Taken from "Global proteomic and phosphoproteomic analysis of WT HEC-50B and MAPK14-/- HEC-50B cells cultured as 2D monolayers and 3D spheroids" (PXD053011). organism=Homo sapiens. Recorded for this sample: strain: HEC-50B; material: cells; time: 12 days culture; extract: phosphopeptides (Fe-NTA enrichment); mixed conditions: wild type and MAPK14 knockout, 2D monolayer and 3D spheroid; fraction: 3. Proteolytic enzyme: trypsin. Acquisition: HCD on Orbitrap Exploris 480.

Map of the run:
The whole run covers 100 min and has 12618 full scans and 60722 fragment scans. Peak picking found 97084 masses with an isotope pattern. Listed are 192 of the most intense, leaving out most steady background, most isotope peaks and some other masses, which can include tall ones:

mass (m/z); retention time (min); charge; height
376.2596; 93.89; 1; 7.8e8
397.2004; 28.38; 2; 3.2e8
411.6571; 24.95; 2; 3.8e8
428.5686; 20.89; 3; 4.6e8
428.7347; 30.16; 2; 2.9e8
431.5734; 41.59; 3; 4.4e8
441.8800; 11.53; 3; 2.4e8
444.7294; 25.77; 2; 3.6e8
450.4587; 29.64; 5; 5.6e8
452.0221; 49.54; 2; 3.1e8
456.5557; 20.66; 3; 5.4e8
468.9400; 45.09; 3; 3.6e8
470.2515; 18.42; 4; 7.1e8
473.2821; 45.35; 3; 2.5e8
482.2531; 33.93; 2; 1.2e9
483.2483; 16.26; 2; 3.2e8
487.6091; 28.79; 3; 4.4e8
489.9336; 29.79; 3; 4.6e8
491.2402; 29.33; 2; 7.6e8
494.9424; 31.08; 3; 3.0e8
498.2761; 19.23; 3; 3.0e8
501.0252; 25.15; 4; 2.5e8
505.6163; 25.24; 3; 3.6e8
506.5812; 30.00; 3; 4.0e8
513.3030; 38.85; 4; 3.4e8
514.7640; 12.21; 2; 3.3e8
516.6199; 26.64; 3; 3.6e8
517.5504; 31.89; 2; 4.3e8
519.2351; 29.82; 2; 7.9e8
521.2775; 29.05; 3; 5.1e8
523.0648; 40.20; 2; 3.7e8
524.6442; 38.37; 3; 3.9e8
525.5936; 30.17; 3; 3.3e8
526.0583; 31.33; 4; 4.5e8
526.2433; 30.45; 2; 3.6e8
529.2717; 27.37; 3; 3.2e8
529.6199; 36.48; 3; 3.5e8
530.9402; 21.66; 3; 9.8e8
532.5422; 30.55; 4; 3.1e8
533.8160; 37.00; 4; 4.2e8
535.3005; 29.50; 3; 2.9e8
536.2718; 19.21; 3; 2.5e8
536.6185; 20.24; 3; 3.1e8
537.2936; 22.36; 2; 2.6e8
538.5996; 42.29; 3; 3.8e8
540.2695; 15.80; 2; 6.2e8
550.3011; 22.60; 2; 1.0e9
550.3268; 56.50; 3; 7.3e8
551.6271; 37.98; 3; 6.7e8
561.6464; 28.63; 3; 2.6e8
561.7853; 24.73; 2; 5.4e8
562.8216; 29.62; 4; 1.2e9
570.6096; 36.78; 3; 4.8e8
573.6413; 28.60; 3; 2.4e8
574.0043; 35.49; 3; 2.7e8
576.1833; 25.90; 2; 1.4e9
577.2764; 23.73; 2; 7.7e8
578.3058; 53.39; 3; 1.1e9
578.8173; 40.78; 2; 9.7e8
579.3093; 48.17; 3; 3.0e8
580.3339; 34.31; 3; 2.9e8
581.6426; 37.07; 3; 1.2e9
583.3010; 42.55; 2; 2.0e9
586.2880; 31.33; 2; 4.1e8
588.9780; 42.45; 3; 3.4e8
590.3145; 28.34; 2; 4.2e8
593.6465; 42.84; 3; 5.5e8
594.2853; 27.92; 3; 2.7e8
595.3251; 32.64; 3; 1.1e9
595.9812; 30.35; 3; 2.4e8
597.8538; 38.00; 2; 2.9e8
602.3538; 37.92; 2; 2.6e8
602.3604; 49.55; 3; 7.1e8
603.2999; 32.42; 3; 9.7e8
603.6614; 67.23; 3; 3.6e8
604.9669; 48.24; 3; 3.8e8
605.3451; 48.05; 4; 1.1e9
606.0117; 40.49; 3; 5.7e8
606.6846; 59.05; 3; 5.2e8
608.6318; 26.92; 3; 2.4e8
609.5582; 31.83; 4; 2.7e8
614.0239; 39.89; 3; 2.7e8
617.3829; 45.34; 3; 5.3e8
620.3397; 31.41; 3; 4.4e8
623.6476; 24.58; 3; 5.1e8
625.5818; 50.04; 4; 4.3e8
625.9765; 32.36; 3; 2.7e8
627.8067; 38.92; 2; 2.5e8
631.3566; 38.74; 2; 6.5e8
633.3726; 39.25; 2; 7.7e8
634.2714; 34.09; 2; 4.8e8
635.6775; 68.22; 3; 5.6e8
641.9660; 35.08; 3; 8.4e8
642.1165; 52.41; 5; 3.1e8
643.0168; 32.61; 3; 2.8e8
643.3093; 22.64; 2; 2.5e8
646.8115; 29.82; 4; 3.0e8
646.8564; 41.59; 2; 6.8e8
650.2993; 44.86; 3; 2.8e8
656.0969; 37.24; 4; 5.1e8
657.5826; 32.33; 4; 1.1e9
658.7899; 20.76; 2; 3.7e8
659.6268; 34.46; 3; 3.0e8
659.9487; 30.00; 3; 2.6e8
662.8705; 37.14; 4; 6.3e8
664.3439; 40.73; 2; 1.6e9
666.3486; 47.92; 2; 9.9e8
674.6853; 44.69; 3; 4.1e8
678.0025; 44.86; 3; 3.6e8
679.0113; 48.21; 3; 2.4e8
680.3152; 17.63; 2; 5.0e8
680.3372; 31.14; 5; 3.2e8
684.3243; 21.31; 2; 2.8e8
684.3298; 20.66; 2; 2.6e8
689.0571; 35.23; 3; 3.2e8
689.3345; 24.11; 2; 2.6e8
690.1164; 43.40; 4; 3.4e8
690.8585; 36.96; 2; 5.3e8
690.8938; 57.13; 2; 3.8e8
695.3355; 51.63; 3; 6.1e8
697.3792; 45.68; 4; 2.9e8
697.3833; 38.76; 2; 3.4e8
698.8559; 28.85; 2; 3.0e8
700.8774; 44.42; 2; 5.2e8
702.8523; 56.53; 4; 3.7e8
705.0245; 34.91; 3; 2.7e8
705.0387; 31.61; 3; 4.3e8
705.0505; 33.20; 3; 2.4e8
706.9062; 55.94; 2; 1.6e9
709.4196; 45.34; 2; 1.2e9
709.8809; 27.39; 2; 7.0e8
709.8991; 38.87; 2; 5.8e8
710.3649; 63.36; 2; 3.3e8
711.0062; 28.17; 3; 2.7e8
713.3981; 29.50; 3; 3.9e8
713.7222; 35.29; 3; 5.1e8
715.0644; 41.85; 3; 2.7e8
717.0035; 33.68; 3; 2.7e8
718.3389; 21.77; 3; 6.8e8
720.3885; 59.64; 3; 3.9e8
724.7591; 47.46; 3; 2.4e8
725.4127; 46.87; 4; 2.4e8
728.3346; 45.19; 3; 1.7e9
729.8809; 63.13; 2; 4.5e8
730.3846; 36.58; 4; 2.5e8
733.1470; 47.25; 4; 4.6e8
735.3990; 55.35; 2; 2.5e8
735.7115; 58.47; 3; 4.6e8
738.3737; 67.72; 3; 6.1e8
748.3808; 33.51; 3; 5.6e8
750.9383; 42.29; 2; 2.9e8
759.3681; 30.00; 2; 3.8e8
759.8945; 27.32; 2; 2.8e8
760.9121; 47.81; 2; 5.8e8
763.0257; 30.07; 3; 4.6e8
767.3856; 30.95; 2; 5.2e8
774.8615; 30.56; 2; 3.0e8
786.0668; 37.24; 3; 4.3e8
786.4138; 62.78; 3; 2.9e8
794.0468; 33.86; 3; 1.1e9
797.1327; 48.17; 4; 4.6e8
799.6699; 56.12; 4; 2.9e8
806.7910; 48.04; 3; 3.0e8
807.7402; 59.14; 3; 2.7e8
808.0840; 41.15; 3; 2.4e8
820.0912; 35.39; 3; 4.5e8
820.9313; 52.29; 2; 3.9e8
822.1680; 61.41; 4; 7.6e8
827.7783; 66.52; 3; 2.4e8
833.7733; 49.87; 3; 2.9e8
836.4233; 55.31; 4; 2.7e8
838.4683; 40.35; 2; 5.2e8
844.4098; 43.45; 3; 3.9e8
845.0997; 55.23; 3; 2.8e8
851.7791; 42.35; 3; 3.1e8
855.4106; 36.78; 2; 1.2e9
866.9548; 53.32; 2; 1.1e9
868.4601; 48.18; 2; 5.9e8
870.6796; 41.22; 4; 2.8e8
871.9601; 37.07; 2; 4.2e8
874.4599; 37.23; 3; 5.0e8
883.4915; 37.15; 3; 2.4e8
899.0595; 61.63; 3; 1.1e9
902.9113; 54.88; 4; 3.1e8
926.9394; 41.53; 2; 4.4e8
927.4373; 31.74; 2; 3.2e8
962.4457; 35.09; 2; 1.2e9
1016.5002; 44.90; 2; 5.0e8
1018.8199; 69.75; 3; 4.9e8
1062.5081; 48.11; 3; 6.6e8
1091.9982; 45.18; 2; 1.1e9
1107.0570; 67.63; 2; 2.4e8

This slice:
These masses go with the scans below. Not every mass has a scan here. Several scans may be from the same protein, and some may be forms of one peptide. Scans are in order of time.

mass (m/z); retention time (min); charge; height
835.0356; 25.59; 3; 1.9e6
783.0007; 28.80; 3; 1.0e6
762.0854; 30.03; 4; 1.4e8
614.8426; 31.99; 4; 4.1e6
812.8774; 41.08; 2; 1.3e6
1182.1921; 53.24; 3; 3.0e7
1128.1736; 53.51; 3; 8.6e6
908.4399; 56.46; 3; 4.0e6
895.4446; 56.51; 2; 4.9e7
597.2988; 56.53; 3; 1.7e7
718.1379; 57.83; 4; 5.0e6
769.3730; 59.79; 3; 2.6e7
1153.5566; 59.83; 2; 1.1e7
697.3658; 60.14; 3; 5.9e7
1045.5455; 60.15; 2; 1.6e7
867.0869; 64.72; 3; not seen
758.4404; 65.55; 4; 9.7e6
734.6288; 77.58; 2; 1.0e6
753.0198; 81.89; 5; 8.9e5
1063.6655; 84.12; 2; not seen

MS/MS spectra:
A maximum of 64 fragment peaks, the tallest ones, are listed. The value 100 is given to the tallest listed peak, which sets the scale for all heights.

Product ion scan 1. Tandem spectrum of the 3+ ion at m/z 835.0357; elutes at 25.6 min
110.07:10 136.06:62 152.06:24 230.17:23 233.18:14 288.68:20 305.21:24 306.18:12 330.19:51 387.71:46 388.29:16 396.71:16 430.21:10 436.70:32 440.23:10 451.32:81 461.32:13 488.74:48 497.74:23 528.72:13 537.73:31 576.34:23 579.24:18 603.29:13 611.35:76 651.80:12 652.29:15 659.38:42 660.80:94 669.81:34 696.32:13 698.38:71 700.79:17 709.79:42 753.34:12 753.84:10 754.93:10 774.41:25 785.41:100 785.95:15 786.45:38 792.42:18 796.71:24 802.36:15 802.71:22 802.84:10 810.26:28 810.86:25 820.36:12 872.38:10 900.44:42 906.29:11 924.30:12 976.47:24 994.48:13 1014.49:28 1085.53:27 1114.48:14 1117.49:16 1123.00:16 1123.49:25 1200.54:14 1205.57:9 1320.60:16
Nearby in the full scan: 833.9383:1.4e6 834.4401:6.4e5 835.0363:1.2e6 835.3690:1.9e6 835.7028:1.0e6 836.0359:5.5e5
Assigned peaks:
  288.68 b2^2
  305.21 cleaved tag
  306.18 y2^2
  330.19 b3-98^2
  387.71 b4-98^2
  436.70 b4^2
  451.32 y1
  461.32 b1
  488.74 b6-98^2
  528.72 b6-18^2
  537.73 b6^2
  576.34 b2
  579.24 b7-18^2
  603.29 b8-98^2
  611.35 y2
  659.38 b3-98
  660.80 b9-98^2
  696.32 b10-98^2
  698.38 y3
  700.79 b9-18^2
  709.79 b9^2
  753.34 b11-98^2
  774.41 b4-98
  785.41 y4
  810.86 b12-98^2
  872.38 b4
  900.44 y5
  976.47 b6-98
  1014.49 y6
  1085.53 y7
  1200.54 y8
  1205.57 b8-98
  1320.60 b9-98
Sequence: (+304.21)-RDT(+79.97)DSDTQDANDSSC(+57.02)K(+304.21)
Assignment confidence: near certain, 98%

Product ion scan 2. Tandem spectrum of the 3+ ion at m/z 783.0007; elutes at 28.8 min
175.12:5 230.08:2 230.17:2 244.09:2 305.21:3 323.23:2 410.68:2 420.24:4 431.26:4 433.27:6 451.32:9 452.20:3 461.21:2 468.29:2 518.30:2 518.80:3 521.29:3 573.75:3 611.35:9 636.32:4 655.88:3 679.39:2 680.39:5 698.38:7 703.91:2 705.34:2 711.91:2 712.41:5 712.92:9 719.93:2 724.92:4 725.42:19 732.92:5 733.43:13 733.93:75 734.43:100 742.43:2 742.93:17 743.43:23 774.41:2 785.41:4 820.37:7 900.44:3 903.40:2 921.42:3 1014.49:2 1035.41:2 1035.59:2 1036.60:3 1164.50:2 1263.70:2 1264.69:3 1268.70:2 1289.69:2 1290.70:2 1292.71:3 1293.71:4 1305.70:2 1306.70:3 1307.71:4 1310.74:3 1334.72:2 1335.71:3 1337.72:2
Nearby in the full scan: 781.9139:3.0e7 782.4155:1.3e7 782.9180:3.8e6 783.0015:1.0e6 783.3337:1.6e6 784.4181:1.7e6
Relative to scan 1, the neutral mass is about 156.11 Da lighter. Recurring here: that scan's y1, y2, y3, y4, y5 and y6. Shifted by that mass: scan 1's b2 to 420.24 (b1 here).
Assigned peaks:
  305.21 cleaved tag
  420.24 b1
  451.32 y1
  521.29 b2
  611.35 y2
  636.32 b3
  698.38 y3
  705.34 b4-98
  785.41 y4
  820.37 b5-98
  900.44 y5
  921.42 b6-98
  1014.49 y6
  1164.50 b8-98
Sequence: (+304.21)-DTDS(+79.97)DTQDANDSSC(+57.02)K(+304.21)
Assignment confidence: very likely, 85%

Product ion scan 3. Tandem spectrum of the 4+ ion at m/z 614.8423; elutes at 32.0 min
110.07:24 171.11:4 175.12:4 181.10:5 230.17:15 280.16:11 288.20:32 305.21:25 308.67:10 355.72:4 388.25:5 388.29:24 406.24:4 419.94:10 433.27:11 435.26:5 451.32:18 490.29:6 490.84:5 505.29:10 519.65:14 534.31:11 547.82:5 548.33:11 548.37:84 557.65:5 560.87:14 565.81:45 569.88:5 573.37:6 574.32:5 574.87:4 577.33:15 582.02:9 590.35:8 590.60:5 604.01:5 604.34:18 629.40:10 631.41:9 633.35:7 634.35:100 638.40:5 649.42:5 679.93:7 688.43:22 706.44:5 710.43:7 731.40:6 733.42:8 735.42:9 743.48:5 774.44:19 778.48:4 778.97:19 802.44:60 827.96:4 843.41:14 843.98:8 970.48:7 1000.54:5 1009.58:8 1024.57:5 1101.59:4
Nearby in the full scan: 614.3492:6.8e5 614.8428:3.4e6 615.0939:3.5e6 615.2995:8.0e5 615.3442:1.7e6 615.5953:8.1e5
Assigned peaks:
  110.07 immonium H
  305.21 cleaved tag
  433.27 b1
  451.32 y1
  490.29 b2
  548.37 y2
  557.65 b11^3
  560.87 y5-98^2
  577.33 b3
  590.35 parent-98^4
  590.60 parent-98^4 isotope
  629.40 y6-98^2
  631.41 y3-98
  634.35 b4
  679.93 y7-98^2
  688.43 y4-98
  731.40 b5
  774.44 a6
  778.97 y9-98^2
  802.44 b6
  827.96 y9^2
  1000.54 b8
  1101.59 b9
Sequence: (+304.21)-QGSGPAPTTHK(+304.21)GT(+79.97)PK(+304.21)
Assignment confidence: very likely, 90%
Other contenders: (+304.21)-QGSGPAPTT(+79.97)HK(+304.21)GTPK(+304.21) - long shot, 10%
The fragments leave the site open.

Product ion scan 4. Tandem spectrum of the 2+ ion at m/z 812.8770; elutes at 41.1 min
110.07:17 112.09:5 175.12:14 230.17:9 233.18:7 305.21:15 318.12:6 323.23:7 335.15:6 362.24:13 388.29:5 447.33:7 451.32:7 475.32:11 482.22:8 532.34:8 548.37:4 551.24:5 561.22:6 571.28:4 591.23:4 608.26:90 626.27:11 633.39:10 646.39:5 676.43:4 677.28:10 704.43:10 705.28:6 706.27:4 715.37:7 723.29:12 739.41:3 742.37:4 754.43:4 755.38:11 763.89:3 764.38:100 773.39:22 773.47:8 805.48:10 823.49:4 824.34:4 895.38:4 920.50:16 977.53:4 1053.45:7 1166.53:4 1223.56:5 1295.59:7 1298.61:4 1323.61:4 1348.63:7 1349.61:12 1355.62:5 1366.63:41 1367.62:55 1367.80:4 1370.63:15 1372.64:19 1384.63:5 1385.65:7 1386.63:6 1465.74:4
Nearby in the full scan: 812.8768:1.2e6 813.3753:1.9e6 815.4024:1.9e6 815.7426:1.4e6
Assigned peaks:
  112.09 immonium R-17
  175.12 y1
  305.21 cleaved tag
  318.12 y2-17
  335.15 y2
  362.24 b1
  447.33 a2
  475.32 b2
  482.22 y3
  532.34 b3
  551.24 y4-98
  608.26 y5-98
  633.39 b4
  676.43 a5
  704.43 b5
  763.89 parent-98^2
  805.48 b6
Sequence: (+304.21)-GIGTATNGS(+79.97)FC(+57.02)R
Assignment confidence: very likely, 90%
Other contenders: (+304.21)-GIGTAT(+79.97)NGSFC(+57.02)R - long shot, 5%
The fragments leave the site open.

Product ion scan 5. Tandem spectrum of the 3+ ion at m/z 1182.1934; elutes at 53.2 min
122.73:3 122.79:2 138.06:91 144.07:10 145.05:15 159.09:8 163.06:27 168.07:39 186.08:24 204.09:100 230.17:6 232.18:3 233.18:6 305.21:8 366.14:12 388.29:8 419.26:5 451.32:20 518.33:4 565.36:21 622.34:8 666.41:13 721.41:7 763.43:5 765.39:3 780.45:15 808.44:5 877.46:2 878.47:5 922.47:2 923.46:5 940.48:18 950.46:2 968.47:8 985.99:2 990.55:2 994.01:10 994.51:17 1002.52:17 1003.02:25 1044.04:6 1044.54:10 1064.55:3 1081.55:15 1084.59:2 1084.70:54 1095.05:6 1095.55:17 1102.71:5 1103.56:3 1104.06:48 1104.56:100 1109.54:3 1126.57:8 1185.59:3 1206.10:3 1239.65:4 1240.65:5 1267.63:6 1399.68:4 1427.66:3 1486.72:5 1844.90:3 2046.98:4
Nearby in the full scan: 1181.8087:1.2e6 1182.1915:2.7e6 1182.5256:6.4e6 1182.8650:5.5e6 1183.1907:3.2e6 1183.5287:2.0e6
Assigned peaks:
  138.06 HexNAc fragment
  144.07 HexNAc fragment
  159.09 immonium W
  168.07 HexNAc-2H2O
  186.08 HexNAc-H2O
  204.09 HexNAc
  305.21 cleaved tag
  366.14 HexHexNAc
  419.26 b1
  451.32 y1
  518.33 b2
  565.36 y2
  666.41 y3
  763.43 y4-17
  765.39 b4
  780.45 y4
  878.47 b5
  922.47 y5-18
  923.46 y5-17
  940.48 y5
  1002.52 Y0^2
  1003.02 Y0^2 isotope
  1064.55 b6
  1104.06 Y1^2
  1104.56 Y1^2 isotope
  1109.54 y6-17
  1126.57 y6
  1239.65 y7
  1240.65 y7 isotope
  1399.68 y8
  1486.72 y9
Sequence: (+304.21)-N(+1540.53)VSC(+57.02)LWC(+57.02)NTNK(+304.21)
Assignment confidence: very likely, 90%

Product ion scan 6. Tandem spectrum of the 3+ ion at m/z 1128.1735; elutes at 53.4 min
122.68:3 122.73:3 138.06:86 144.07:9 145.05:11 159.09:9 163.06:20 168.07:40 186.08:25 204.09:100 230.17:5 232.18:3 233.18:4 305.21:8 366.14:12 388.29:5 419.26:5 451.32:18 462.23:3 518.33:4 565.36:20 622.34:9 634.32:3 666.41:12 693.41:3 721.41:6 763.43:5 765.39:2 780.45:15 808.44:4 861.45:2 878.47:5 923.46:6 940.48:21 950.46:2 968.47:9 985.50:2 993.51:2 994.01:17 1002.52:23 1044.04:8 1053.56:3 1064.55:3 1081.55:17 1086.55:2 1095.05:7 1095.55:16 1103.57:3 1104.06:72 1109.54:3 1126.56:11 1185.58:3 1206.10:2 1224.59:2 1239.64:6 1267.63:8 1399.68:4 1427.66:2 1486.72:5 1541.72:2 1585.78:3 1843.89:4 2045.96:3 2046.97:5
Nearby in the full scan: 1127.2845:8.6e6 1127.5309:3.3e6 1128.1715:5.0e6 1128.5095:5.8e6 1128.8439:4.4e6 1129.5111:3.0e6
Assigned peaks:
  138.06 HexNAc fragment
  144.07 HexNAc fragment
  159.09 immonium W
  168.07 HexNAc-2H2O
  186.08 HexNAc-H2O
  204.09 HexNAc
  305.21 cleaved tag
  366.14 HexHexNAc
  419.26 b1
  451.32 y1
  462.23 y5-17^2
  518.33 b2
  565.36 y2
  666.41 y3
  763.43 y4-17
  765.39 b4
  780.45 y4
  861.45 b5-17
  878.47 b5
  923.46 y5-17
  940.48 y5
  1002.52 Y0^2
  1064.55 b6
  1104.06 Y1^2
  1109.54 y6-17
  1126.56 y6
  1224.59 b7
  1239.64 y7
  1399.68 y8
  1486.72 y9
  1585.78 y10
Sequence: (+304.21)-N(+1378.48)VSC(+57.02)LWC(+57.02)NTNK(+304.21)
Assignment confidence: very likely, 90%

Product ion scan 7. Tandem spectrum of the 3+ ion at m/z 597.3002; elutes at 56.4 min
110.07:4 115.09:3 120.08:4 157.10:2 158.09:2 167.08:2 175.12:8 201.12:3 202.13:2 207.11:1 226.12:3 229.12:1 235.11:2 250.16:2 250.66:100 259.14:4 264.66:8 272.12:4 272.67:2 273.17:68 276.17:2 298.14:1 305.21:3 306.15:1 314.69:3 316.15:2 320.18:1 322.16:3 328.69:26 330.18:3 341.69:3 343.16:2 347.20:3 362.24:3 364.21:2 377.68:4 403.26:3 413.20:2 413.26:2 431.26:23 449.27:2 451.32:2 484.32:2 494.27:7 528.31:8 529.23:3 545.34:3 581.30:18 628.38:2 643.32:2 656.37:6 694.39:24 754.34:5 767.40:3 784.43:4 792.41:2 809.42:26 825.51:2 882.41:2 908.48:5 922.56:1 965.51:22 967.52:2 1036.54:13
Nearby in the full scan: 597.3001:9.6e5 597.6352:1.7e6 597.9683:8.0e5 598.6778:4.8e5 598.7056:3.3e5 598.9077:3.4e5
Assigned peaks:
  120.08 immonium F
  157.10 internal GV
  158.09 y1-17
  175.12 y1
  201.12 internal LS
  207.11 internal SF-28
  226.12 internal PQ
  229.12 internal DL
  235.11 internal SF
  259.14 y2-17
  272.12 internal GVD
  276.17 y2
  298.14 internal DLS-18
  305.21 cleaved tag
  306.15 internal SFA
  316.15 internal DLS
  330.18 y3-17
  343.16 internal AGVD
  347.20 y3
  362.24 b1
  431.26 b2-98
  494.27 y4
  528.31 b3-98
  529.23 b2
  581.30 y5
  656.37 b4-98
  694.39 y6
  754.34 b4
  784.43 b6-98
  809.42 y7
  882.41 b6
  908.48 y8
  965.51 y9
  1036.54 y10
Sequence: (+304.21)-GS(+79.97)PQAGVDLSFATR
Assignment confidence: near certain, 99%

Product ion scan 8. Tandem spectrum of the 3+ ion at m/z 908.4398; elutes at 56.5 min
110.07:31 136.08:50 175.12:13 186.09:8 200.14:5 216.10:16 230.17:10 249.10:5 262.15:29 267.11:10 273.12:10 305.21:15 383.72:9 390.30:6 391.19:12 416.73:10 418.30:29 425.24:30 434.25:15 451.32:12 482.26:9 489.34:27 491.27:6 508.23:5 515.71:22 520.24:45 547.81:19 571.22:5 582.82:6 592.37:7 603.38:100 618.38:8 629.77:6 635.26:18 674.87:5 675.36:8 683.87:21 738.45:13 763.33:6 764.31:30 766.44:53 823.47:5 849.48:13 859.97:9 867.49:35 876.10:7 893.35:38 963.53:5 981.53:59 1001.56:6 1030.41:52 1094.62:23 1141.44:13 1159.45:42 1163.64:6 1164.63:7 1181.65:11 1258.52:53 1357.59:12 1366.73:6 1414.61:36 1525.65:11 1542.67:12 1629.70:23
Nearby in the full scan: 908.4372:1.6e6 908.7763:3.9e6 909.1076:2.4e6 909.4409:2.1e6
Assigned peaks:
  110.07 immonium H
  136.08 immonium Y
  175.12 y1
  186.09 internal AN
  216.10 internal TN
  249.10 internal EH-18
  262.15 y2
  267.11 internal EH
  273.12 internal SQG
  305.21 cleaved tag
  390.30 a1
  391.19 y3
  418.30 b1
  489.34 b2
  515.71 y8^2
  520.24 y4
  571.22 y9-18^2
  603.38 b3
  629.77 y10^2
  635.26 y5
  738.45 a4
  763.33 y13-17^2
  764.31 y6
  766.44 b4
  849.48 b5-18
  867.49 b5
  893.35 y7
  963.53 b6-18
  981.53 b6
  1030.41 y8
  1094.62 b7
  1141.44 y9-18
  1159.45 y9
  1163.64 b8-18
  1181.65 b8
  1258.52 y10
  1357.59 y11
  1366.73 b10
  1414.61 y12
  1525.65 y13-17
  1542.67 y13
  1629.70 y14
Sequence: (+304.21)-LANYTNLSQGVVEHEEDEESR
Assignment confidence: near certain, 99%

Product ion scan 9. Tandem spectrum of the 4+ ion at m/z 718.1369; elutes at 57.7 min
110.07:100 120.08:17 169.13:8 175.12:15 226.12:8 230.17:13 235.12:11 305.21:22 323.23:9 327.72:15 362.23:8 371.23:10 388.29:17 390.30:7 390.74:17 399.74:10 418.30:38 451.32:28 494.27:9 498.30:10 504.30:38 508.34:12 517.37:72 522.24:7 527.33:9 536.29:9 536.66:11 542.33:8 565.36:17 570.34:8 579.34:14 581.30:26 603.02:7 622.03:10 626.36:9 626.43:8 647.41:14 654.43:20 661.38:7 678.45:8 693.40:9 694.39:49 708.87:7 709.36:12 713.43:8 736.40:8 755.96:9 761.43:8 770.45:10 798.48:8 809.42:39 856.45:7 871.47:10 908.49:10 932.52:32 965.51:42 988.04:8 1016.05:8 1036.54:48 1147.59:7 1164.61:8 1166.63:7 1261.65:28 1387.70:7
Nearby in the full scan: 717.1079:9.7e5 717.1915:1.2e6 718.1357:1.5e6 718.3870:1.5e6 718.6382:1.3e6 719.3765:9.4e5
Against scan 7, the neutral mass is about 1079.64 Da heavier. Shared peaks include that scan's y1, y4, y5, y6, y7, y8, y9 and y10.
Assigned peaks:
  110.07 immonium H
  120.08 immonium F
  175.12 y1
  226.12 internal PQ
  305.21 cleaved tag
  327.72 b3^2
  362.23 b4-18^2
  371.23 b4^2
  390.30 a1
  390.74 b5-18^2
  399.74 b5^2
  418.30 b1
  494.27 y4
  517.37 b2
  581.30 y5
  626.43 a3
  654.43 b3
  694.39 y6
  755.96 b10-98^2
  798.48 b5
  809.42 y7
  908.49 y8
  965.51 y9
  1016.05 y18-98^2
  1036.54 y10
  1147.59 y11-17
  1164.61 y11
  1261.65 y12
  1387.70 y14-98
Sequence: (+304.21)-LVHSGPGK(+304.21)GS(+79.97)PQAGVDLSFATR
Assignment confidence: very likely, 95%

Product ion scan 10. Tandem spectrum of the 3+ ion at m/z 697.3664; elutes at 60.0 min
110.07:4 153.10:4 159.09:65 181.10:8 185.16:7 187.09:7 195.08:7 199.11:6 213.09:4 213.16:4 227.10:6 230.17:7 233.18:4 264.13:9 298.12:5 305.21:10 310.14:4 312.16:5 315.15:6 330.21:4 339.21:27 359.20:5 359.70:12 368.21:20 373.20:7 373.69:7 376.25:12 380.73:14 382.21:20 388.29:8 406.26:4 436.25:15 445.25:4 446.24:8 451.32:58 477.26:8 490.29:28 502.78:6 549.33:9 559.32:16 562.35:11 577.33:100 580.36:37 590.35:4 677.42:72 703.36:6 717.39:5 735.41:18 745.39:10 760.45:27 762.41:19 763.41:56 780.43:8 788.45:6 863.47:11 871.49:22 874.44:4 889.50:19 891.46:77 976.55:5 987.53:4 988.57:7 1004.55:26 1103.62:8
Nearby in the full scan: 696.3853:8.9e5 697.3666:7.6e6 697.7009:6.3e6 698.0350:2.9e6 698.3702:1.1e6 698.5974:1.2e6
Assigned peaks:
  159.09 immonium W
  185.16 internal LV-28
  199.11 internal PE-28
  213.16 internal LV
  227.10 internal PE
  305.21 cleaved tag
  315.15 internal WQ
  330.21 y3-18^2
  339.21 y3^2
  376.25 b1
  380.73 y4-98^2
  445.25 y5-98^2
  451.32 y1
  490.29 b2
  549.33 a3
  559.32 b3-18
  562.35 y2-18
  577.33 b3
  580.36 y2
  677.42 y3
  735.41 a4
  745.39 b4-18
  760.45 y4-98
  763.41 b4
  863.47 a5
  874.44 b5-17
  889.50 y5-98
  891.46 b5
  976.55 a6
  987.53 b6-17
  988.57 y6-98
  1004.55 b6
  1103.62 b7
Sequence: (+304.21)-ANSWQLVET(+79.97)PEK(+304.21)
Assignment confidence: near certain, 99%

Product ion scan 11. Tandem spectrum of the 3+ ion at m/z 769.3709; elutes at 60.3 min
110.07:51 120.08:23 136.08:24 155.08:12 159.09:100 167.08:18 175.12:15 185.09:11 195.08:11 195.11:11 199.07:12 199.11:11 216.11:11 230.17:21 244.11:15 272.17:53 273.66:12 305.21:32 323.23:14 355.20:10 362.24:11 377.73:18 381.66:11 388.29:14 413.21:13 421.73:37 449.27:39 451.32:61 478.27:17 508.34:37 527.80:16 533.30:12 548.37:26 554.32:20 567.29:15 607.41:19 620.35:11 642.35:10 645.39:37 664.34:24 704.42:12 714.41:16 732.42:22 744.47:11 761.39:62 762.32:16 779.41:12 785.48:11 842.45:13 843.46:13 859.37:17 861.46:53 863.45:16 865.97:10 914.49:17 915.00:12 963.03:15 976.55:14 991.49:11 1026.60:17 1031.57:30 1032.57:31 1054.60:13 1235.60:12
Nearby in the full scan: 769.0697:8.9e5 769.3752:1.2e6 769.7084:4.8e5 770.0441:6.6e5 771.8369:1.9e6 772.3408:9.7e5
Assigned peaks:
  159.09 immonium W
  175.12 y1
  272.17 y2
  305.21 cleaved tag
  362.24 b1
  381.66 y6^2
  449.27 b2
  567.29 y5-98
  645.39 b4
  664.34 y6-98
  714.41 b5-18
  732.42 b5
  761.39 y7-98
  762.32 y6
  843.46 b6-18
  859.37 y7
  861.46 b6
  991.49 y9-98
  1031.57 b8
  1032.57 b8 isotope
Sequence: (+304.21)-GSPVSEIGWETPPPES(+79.97)PR
Assignment confidence: near certain, 99%

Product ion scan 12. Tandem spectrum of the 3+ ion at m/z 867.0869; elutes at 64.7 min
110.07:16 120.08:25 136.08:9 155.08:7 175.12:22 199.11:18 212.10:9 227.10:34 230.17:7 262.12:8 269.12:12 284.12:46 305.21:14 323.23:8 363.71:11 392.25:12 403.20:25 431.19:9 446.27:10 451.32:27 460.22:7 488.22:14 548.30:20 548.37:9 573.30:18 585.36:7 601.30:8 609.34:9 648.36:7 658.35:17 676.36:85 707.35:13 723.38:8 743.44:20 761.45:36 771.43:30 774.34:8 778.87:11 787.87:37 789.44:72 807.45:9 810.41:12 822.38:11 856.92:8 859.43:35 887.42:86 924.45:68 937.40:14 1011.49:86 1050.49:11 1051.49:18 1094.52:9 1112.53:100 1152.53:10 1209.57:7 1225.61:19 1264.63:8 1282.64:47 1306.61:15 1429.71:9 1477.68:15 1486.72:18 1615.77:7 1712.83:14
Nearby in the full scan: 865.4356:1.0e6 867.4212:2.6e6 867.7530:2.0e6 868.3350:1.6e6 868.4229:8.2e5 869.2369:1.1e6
Assigned peaks:
  120.08 immonium F
  136.08 immonium Y
  175.12 y1
  199.11 internal PE-28
  227.10 internal PE
  262.12 internal GFG
  284.12 internal PEG
  305.21 cleaved tag
  392.25 b1
  431.19 internal PEGF
  446.27 y4
  488.22 internal PEGFG
  548.30 b3-98
  601.30 internal PEGFGL
  609.34 y5
  676.36 b4-98
  723.38 y6
  774.34 b4
  789.44 b5-98
  810.41 y7
  856.92 y17^2
  859.43 a5
  887.42 b5
  924.45 y9
  1011.49 y10
  1094.52 y11-18
  1112.53 y11
  1152.53 b8-18
  1225.61 y12
  1264.63 y13-18
  1282.64 y13
  1429.71 y14
  1486.72 y15
  1615.77 y16
  1712.83 y17
Sequence: (+304.21)-SSS(+79.97)QIPEGFGLTSGGSNYSLAR
Assignment confidence: toss-up, 60%
Other contenders: (+304.21)-SS(+79.97)SQIPEGFGLTSGGSNYSLAR - toss-up, 40%
The fragments leave the site open.

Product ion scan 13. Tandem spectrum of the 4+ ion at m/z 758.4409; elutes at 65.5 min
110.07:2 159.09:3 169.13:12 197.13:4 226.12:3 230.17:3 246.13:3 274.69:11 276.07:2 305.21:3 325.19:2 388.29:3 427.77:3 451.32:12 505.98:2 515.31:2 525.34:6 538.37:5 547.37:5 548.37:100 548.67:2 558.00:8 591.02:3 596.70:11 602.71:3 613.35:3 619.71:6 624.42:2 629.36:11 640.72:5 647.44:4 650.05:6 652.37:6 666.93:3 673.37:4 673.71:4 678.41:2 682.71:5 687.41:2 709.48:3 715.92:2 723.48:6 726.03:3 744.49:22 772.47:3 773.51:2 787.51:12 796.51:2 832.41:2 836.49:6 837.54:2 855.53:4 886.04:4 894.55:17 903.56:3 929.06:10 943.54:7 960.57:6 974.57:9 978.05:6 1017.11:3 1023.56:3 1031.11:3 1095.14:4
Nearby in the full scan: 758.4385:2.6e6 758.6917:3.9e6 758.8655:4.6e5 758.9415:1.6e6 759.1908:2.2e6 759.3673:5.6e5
Assigned peaks:
  169.13 internal PV-28
  197.13 internal PV
  226.12 internal QP
  274.69 y2^2
  276.07 internal DC(+57.02)
  305.21 cleaved tag
  325.19 internal QPV
  451.32 y1
  515.31 b8^3
  538.37 b4-98^2
  548.37 y2
  558.00 b9^3
  591.02 b10^3
  629.36 b11^3
  647.44 y3
  666.93 b7-98^2
  678.41 b6-18^2
  682.71 b12^3
  687.41 b6^2
  715.92 b7^2
  723.48 b8-98^2
  744.49 y4
  772.47 b8^2
  787.51 b9-98^2
  836.49 b9^2
  855.53 y5-17
  886.04 b10^2
  894.55 b11-98^2
  943.54 b11^2
  974.57 b12-98^2
  1023.56 b12^2
  1031.11 b13-98^2
  1095.14 b14-98^2
Sequence: (+304.21)-RK(+304.21)LS(+79.97)SIGIQVDC(+57.02)IQPVPK(+304.21)
Assignment confidence: likely, 65%
Other contenders: (+304.21)-RK(+304.21)LSS(+79.97)IGIQVDC(+57.02)IQPVPK(+304.21) - long shot, 30%
The fragments leave the site open.

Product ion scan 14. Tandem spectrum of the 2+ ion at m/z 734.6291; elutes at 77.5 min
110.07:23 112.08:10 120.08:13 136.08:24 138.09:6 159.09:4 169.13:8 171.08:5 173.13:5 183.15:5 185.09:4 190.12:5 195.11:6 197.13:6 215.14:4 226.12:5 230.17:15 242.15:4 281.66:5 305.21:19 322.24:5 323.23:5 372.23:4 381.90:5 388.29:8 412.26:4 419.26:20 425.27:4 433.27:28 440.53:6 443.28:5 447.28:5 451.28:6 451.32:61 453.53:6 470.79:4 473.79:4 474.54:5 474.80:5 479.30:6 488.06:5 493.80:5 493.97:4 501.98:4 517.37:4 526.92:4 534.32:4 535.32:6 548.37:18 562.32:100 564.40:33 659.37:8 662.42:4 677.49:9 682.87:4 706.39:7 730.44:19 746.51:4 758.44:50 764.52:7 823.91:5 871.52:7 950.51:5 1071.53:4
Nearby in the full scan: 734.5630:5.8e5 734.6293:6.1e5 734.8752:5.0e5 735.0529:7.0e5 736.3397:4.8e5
Assigned peaks: no assignments
Sequence: no reliable match

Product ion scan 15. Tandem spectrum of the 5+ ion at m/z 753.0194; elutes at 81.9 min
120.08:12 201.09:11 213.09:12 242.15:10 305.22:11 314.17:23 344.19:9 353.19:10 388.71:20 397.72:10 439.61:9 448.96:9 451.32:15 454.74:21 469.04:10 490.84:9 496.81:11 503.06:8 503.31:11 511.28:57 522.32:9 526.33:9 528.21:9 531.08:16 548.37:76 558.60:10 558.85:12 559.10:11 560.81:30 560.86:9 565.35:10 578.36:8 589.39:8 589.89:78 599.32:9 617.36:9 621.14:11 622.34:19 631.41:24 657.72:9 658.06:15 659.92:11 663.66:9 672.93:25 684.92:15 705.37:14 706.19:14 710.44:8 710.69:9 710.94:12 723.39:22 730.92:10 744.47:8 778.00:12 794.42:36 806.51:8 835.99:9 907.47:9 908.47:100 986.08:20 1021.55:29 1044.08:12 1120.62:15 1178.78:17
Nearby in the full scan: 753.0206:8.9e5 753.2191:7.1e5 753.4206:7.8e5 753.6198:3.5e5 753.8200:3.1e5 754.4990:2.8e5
Assigned peaks:
  120.08 immonium F
  201.09 internal AE
  213.09 internal PD
  242.15 internal IQ
  305.22 cleaved tag
  314.17 internal LAE
  451.32 y1
  490.84 y3^2
  548.37 y2
  589.89 y5^2
  622.34 b3
  631.41 y6-98^2
  705.37 b4-18
  723.39 b4
  730.92 y7^2
  794.42 b5
  835.99 y9^2
  908.47 b6
  1021.55 b7
  1044.08 y13^2
  1120.62 b8
  1178.78 y5
Sequence: (+304.21)-ESTTANIVLAEIQPDFGPLTT(+79.97)PTK(+304.21)PK(+304.21)
Assignment confidence: near certain, 98%

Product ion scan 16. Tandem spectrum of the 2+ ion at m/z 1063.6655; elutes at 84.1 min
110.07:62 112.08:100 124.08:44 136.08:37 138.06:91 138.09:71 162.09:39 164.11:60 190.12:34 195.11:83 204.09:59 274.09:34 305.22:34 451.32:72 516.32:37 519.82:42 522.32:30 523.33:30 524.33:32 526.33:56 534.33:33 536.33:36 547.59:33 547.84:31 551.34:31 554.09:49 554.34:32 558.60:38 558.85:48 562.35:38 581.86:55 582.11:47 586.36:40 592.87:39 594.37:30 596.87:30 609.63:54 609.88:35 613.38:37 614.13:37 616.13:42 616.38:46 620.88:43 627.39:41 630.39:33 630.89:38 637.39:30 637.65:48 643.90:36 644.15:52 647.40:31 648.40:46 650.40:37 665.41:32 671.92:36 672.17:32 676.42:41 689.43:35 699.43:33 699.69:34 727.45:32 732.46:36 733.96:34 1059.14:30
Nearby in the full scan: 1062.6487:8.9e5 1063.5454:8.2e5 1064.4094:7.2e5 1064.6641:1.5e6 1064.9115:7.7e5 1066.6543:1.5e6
Assigned peaks: no assignments
Sequence: not identified

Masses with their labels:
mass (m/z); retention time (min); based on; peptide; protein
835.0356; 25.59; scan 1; (+304.21)-RDT(+79.97)DSDTQDANDSSC(+57.02)K(+304.21); DLGAP4
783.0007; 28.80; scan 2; (+304.21)-DTDS(+79.97)DTQDANDSSC(+57.02)K(+304.21); DLGAP4
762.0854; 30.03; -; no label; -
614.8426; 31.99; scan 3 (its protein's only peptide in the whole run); (+304.21)-QGSGPAPTTHK(+304.21)GT(+79.97)PK(+304.21) (site uncertain); SPAST (rests on one peptide)
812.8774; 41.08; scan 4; (+304.21)-GIGTATNGS(+79.97)FC(+57.02)R (site uncertain); SNTB1
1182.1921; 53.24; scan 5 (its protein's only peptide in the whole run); (+304.21)-N(+1540.53)VSC(+57.02)LWC(+57.02)NTNK(+304.21); PTTG1IP (rests on one peptide)
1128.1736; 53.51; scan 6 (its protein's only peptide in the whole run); (+304.21)-N(+1378.48)VSC(+57.02)LWC(+57.02)NTNK(+304.21); PTTG1IP (rests on one peptide)
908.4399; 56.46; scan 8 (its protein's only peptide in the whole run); (+304.21)-LANYTNLSQGVVEHEEDEESR; SLC12A7 (rests on one peptide)
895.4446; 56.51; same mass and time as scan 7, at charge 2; (+304.21)-GS(+79.97)PQAGVDLSFATR; SNTB1
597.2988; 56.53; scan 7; (+304.21)-GS(+79.97)PQAGVDLSFATR; SNTB1
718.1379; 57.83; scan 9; (+304.21)-LVHSGPGK(+304.21)GS(+79.97)PQAGVDLSFATR; SNTB1
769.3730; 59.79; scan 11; (+304.21)-GSPVSEIGWETPPPES(+79.97)PR; SNTB1
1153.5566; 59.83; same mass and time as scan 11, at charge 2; (+304.21)-GSPVSEIGWETPPPES(+79.97)PR; SNTB1
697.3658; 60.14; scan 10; (+304.21)-ANSWQLVET(+79.97)PEK(+304.21); DLGAP4
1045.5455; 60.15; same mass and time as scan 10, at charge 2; (+304.21)-ANSWQLVET(+79.97)PEK(+304.21); DLGAP4
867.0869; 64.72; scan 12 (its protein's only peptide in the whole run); (+304.21)-SSS(+79.97)QIPEGFGLTSGGSNYSLAR (site uncertain); WDR7 (rests on one peptide)
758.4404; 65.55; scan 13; (+304.21)-RK(+304.21)LS(+79.97)SIGIQVDC(+57.02)IQPVPK(+304.21) (site uncertain); DLGAP4
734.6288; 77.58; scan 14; no label; -
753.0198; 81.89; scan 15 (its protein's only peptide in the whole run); (+304.21)-ESTTANIVLAEIQPDFGPLTT(+79.97)PTK(+304.21)PK(+304.21); E2F8 (rests on one peptide)
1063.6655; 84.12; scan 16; no label; -

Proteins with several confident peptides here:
- Scans 1, 2, 10 and 13: 4 peptides of Disks large-associated protein 4 (DLGAP4, Q9Y2H0). These scans cover residues 662-679, 712-727 and 907-918 of its 992 residues.
- Scans 4, 7, 9 and 11: 4 peptides of Beta-1-syntrophin (SNTB1, Q13884). These scans cover residues 59-70, 204-221 and 380-401 of its 538 residues.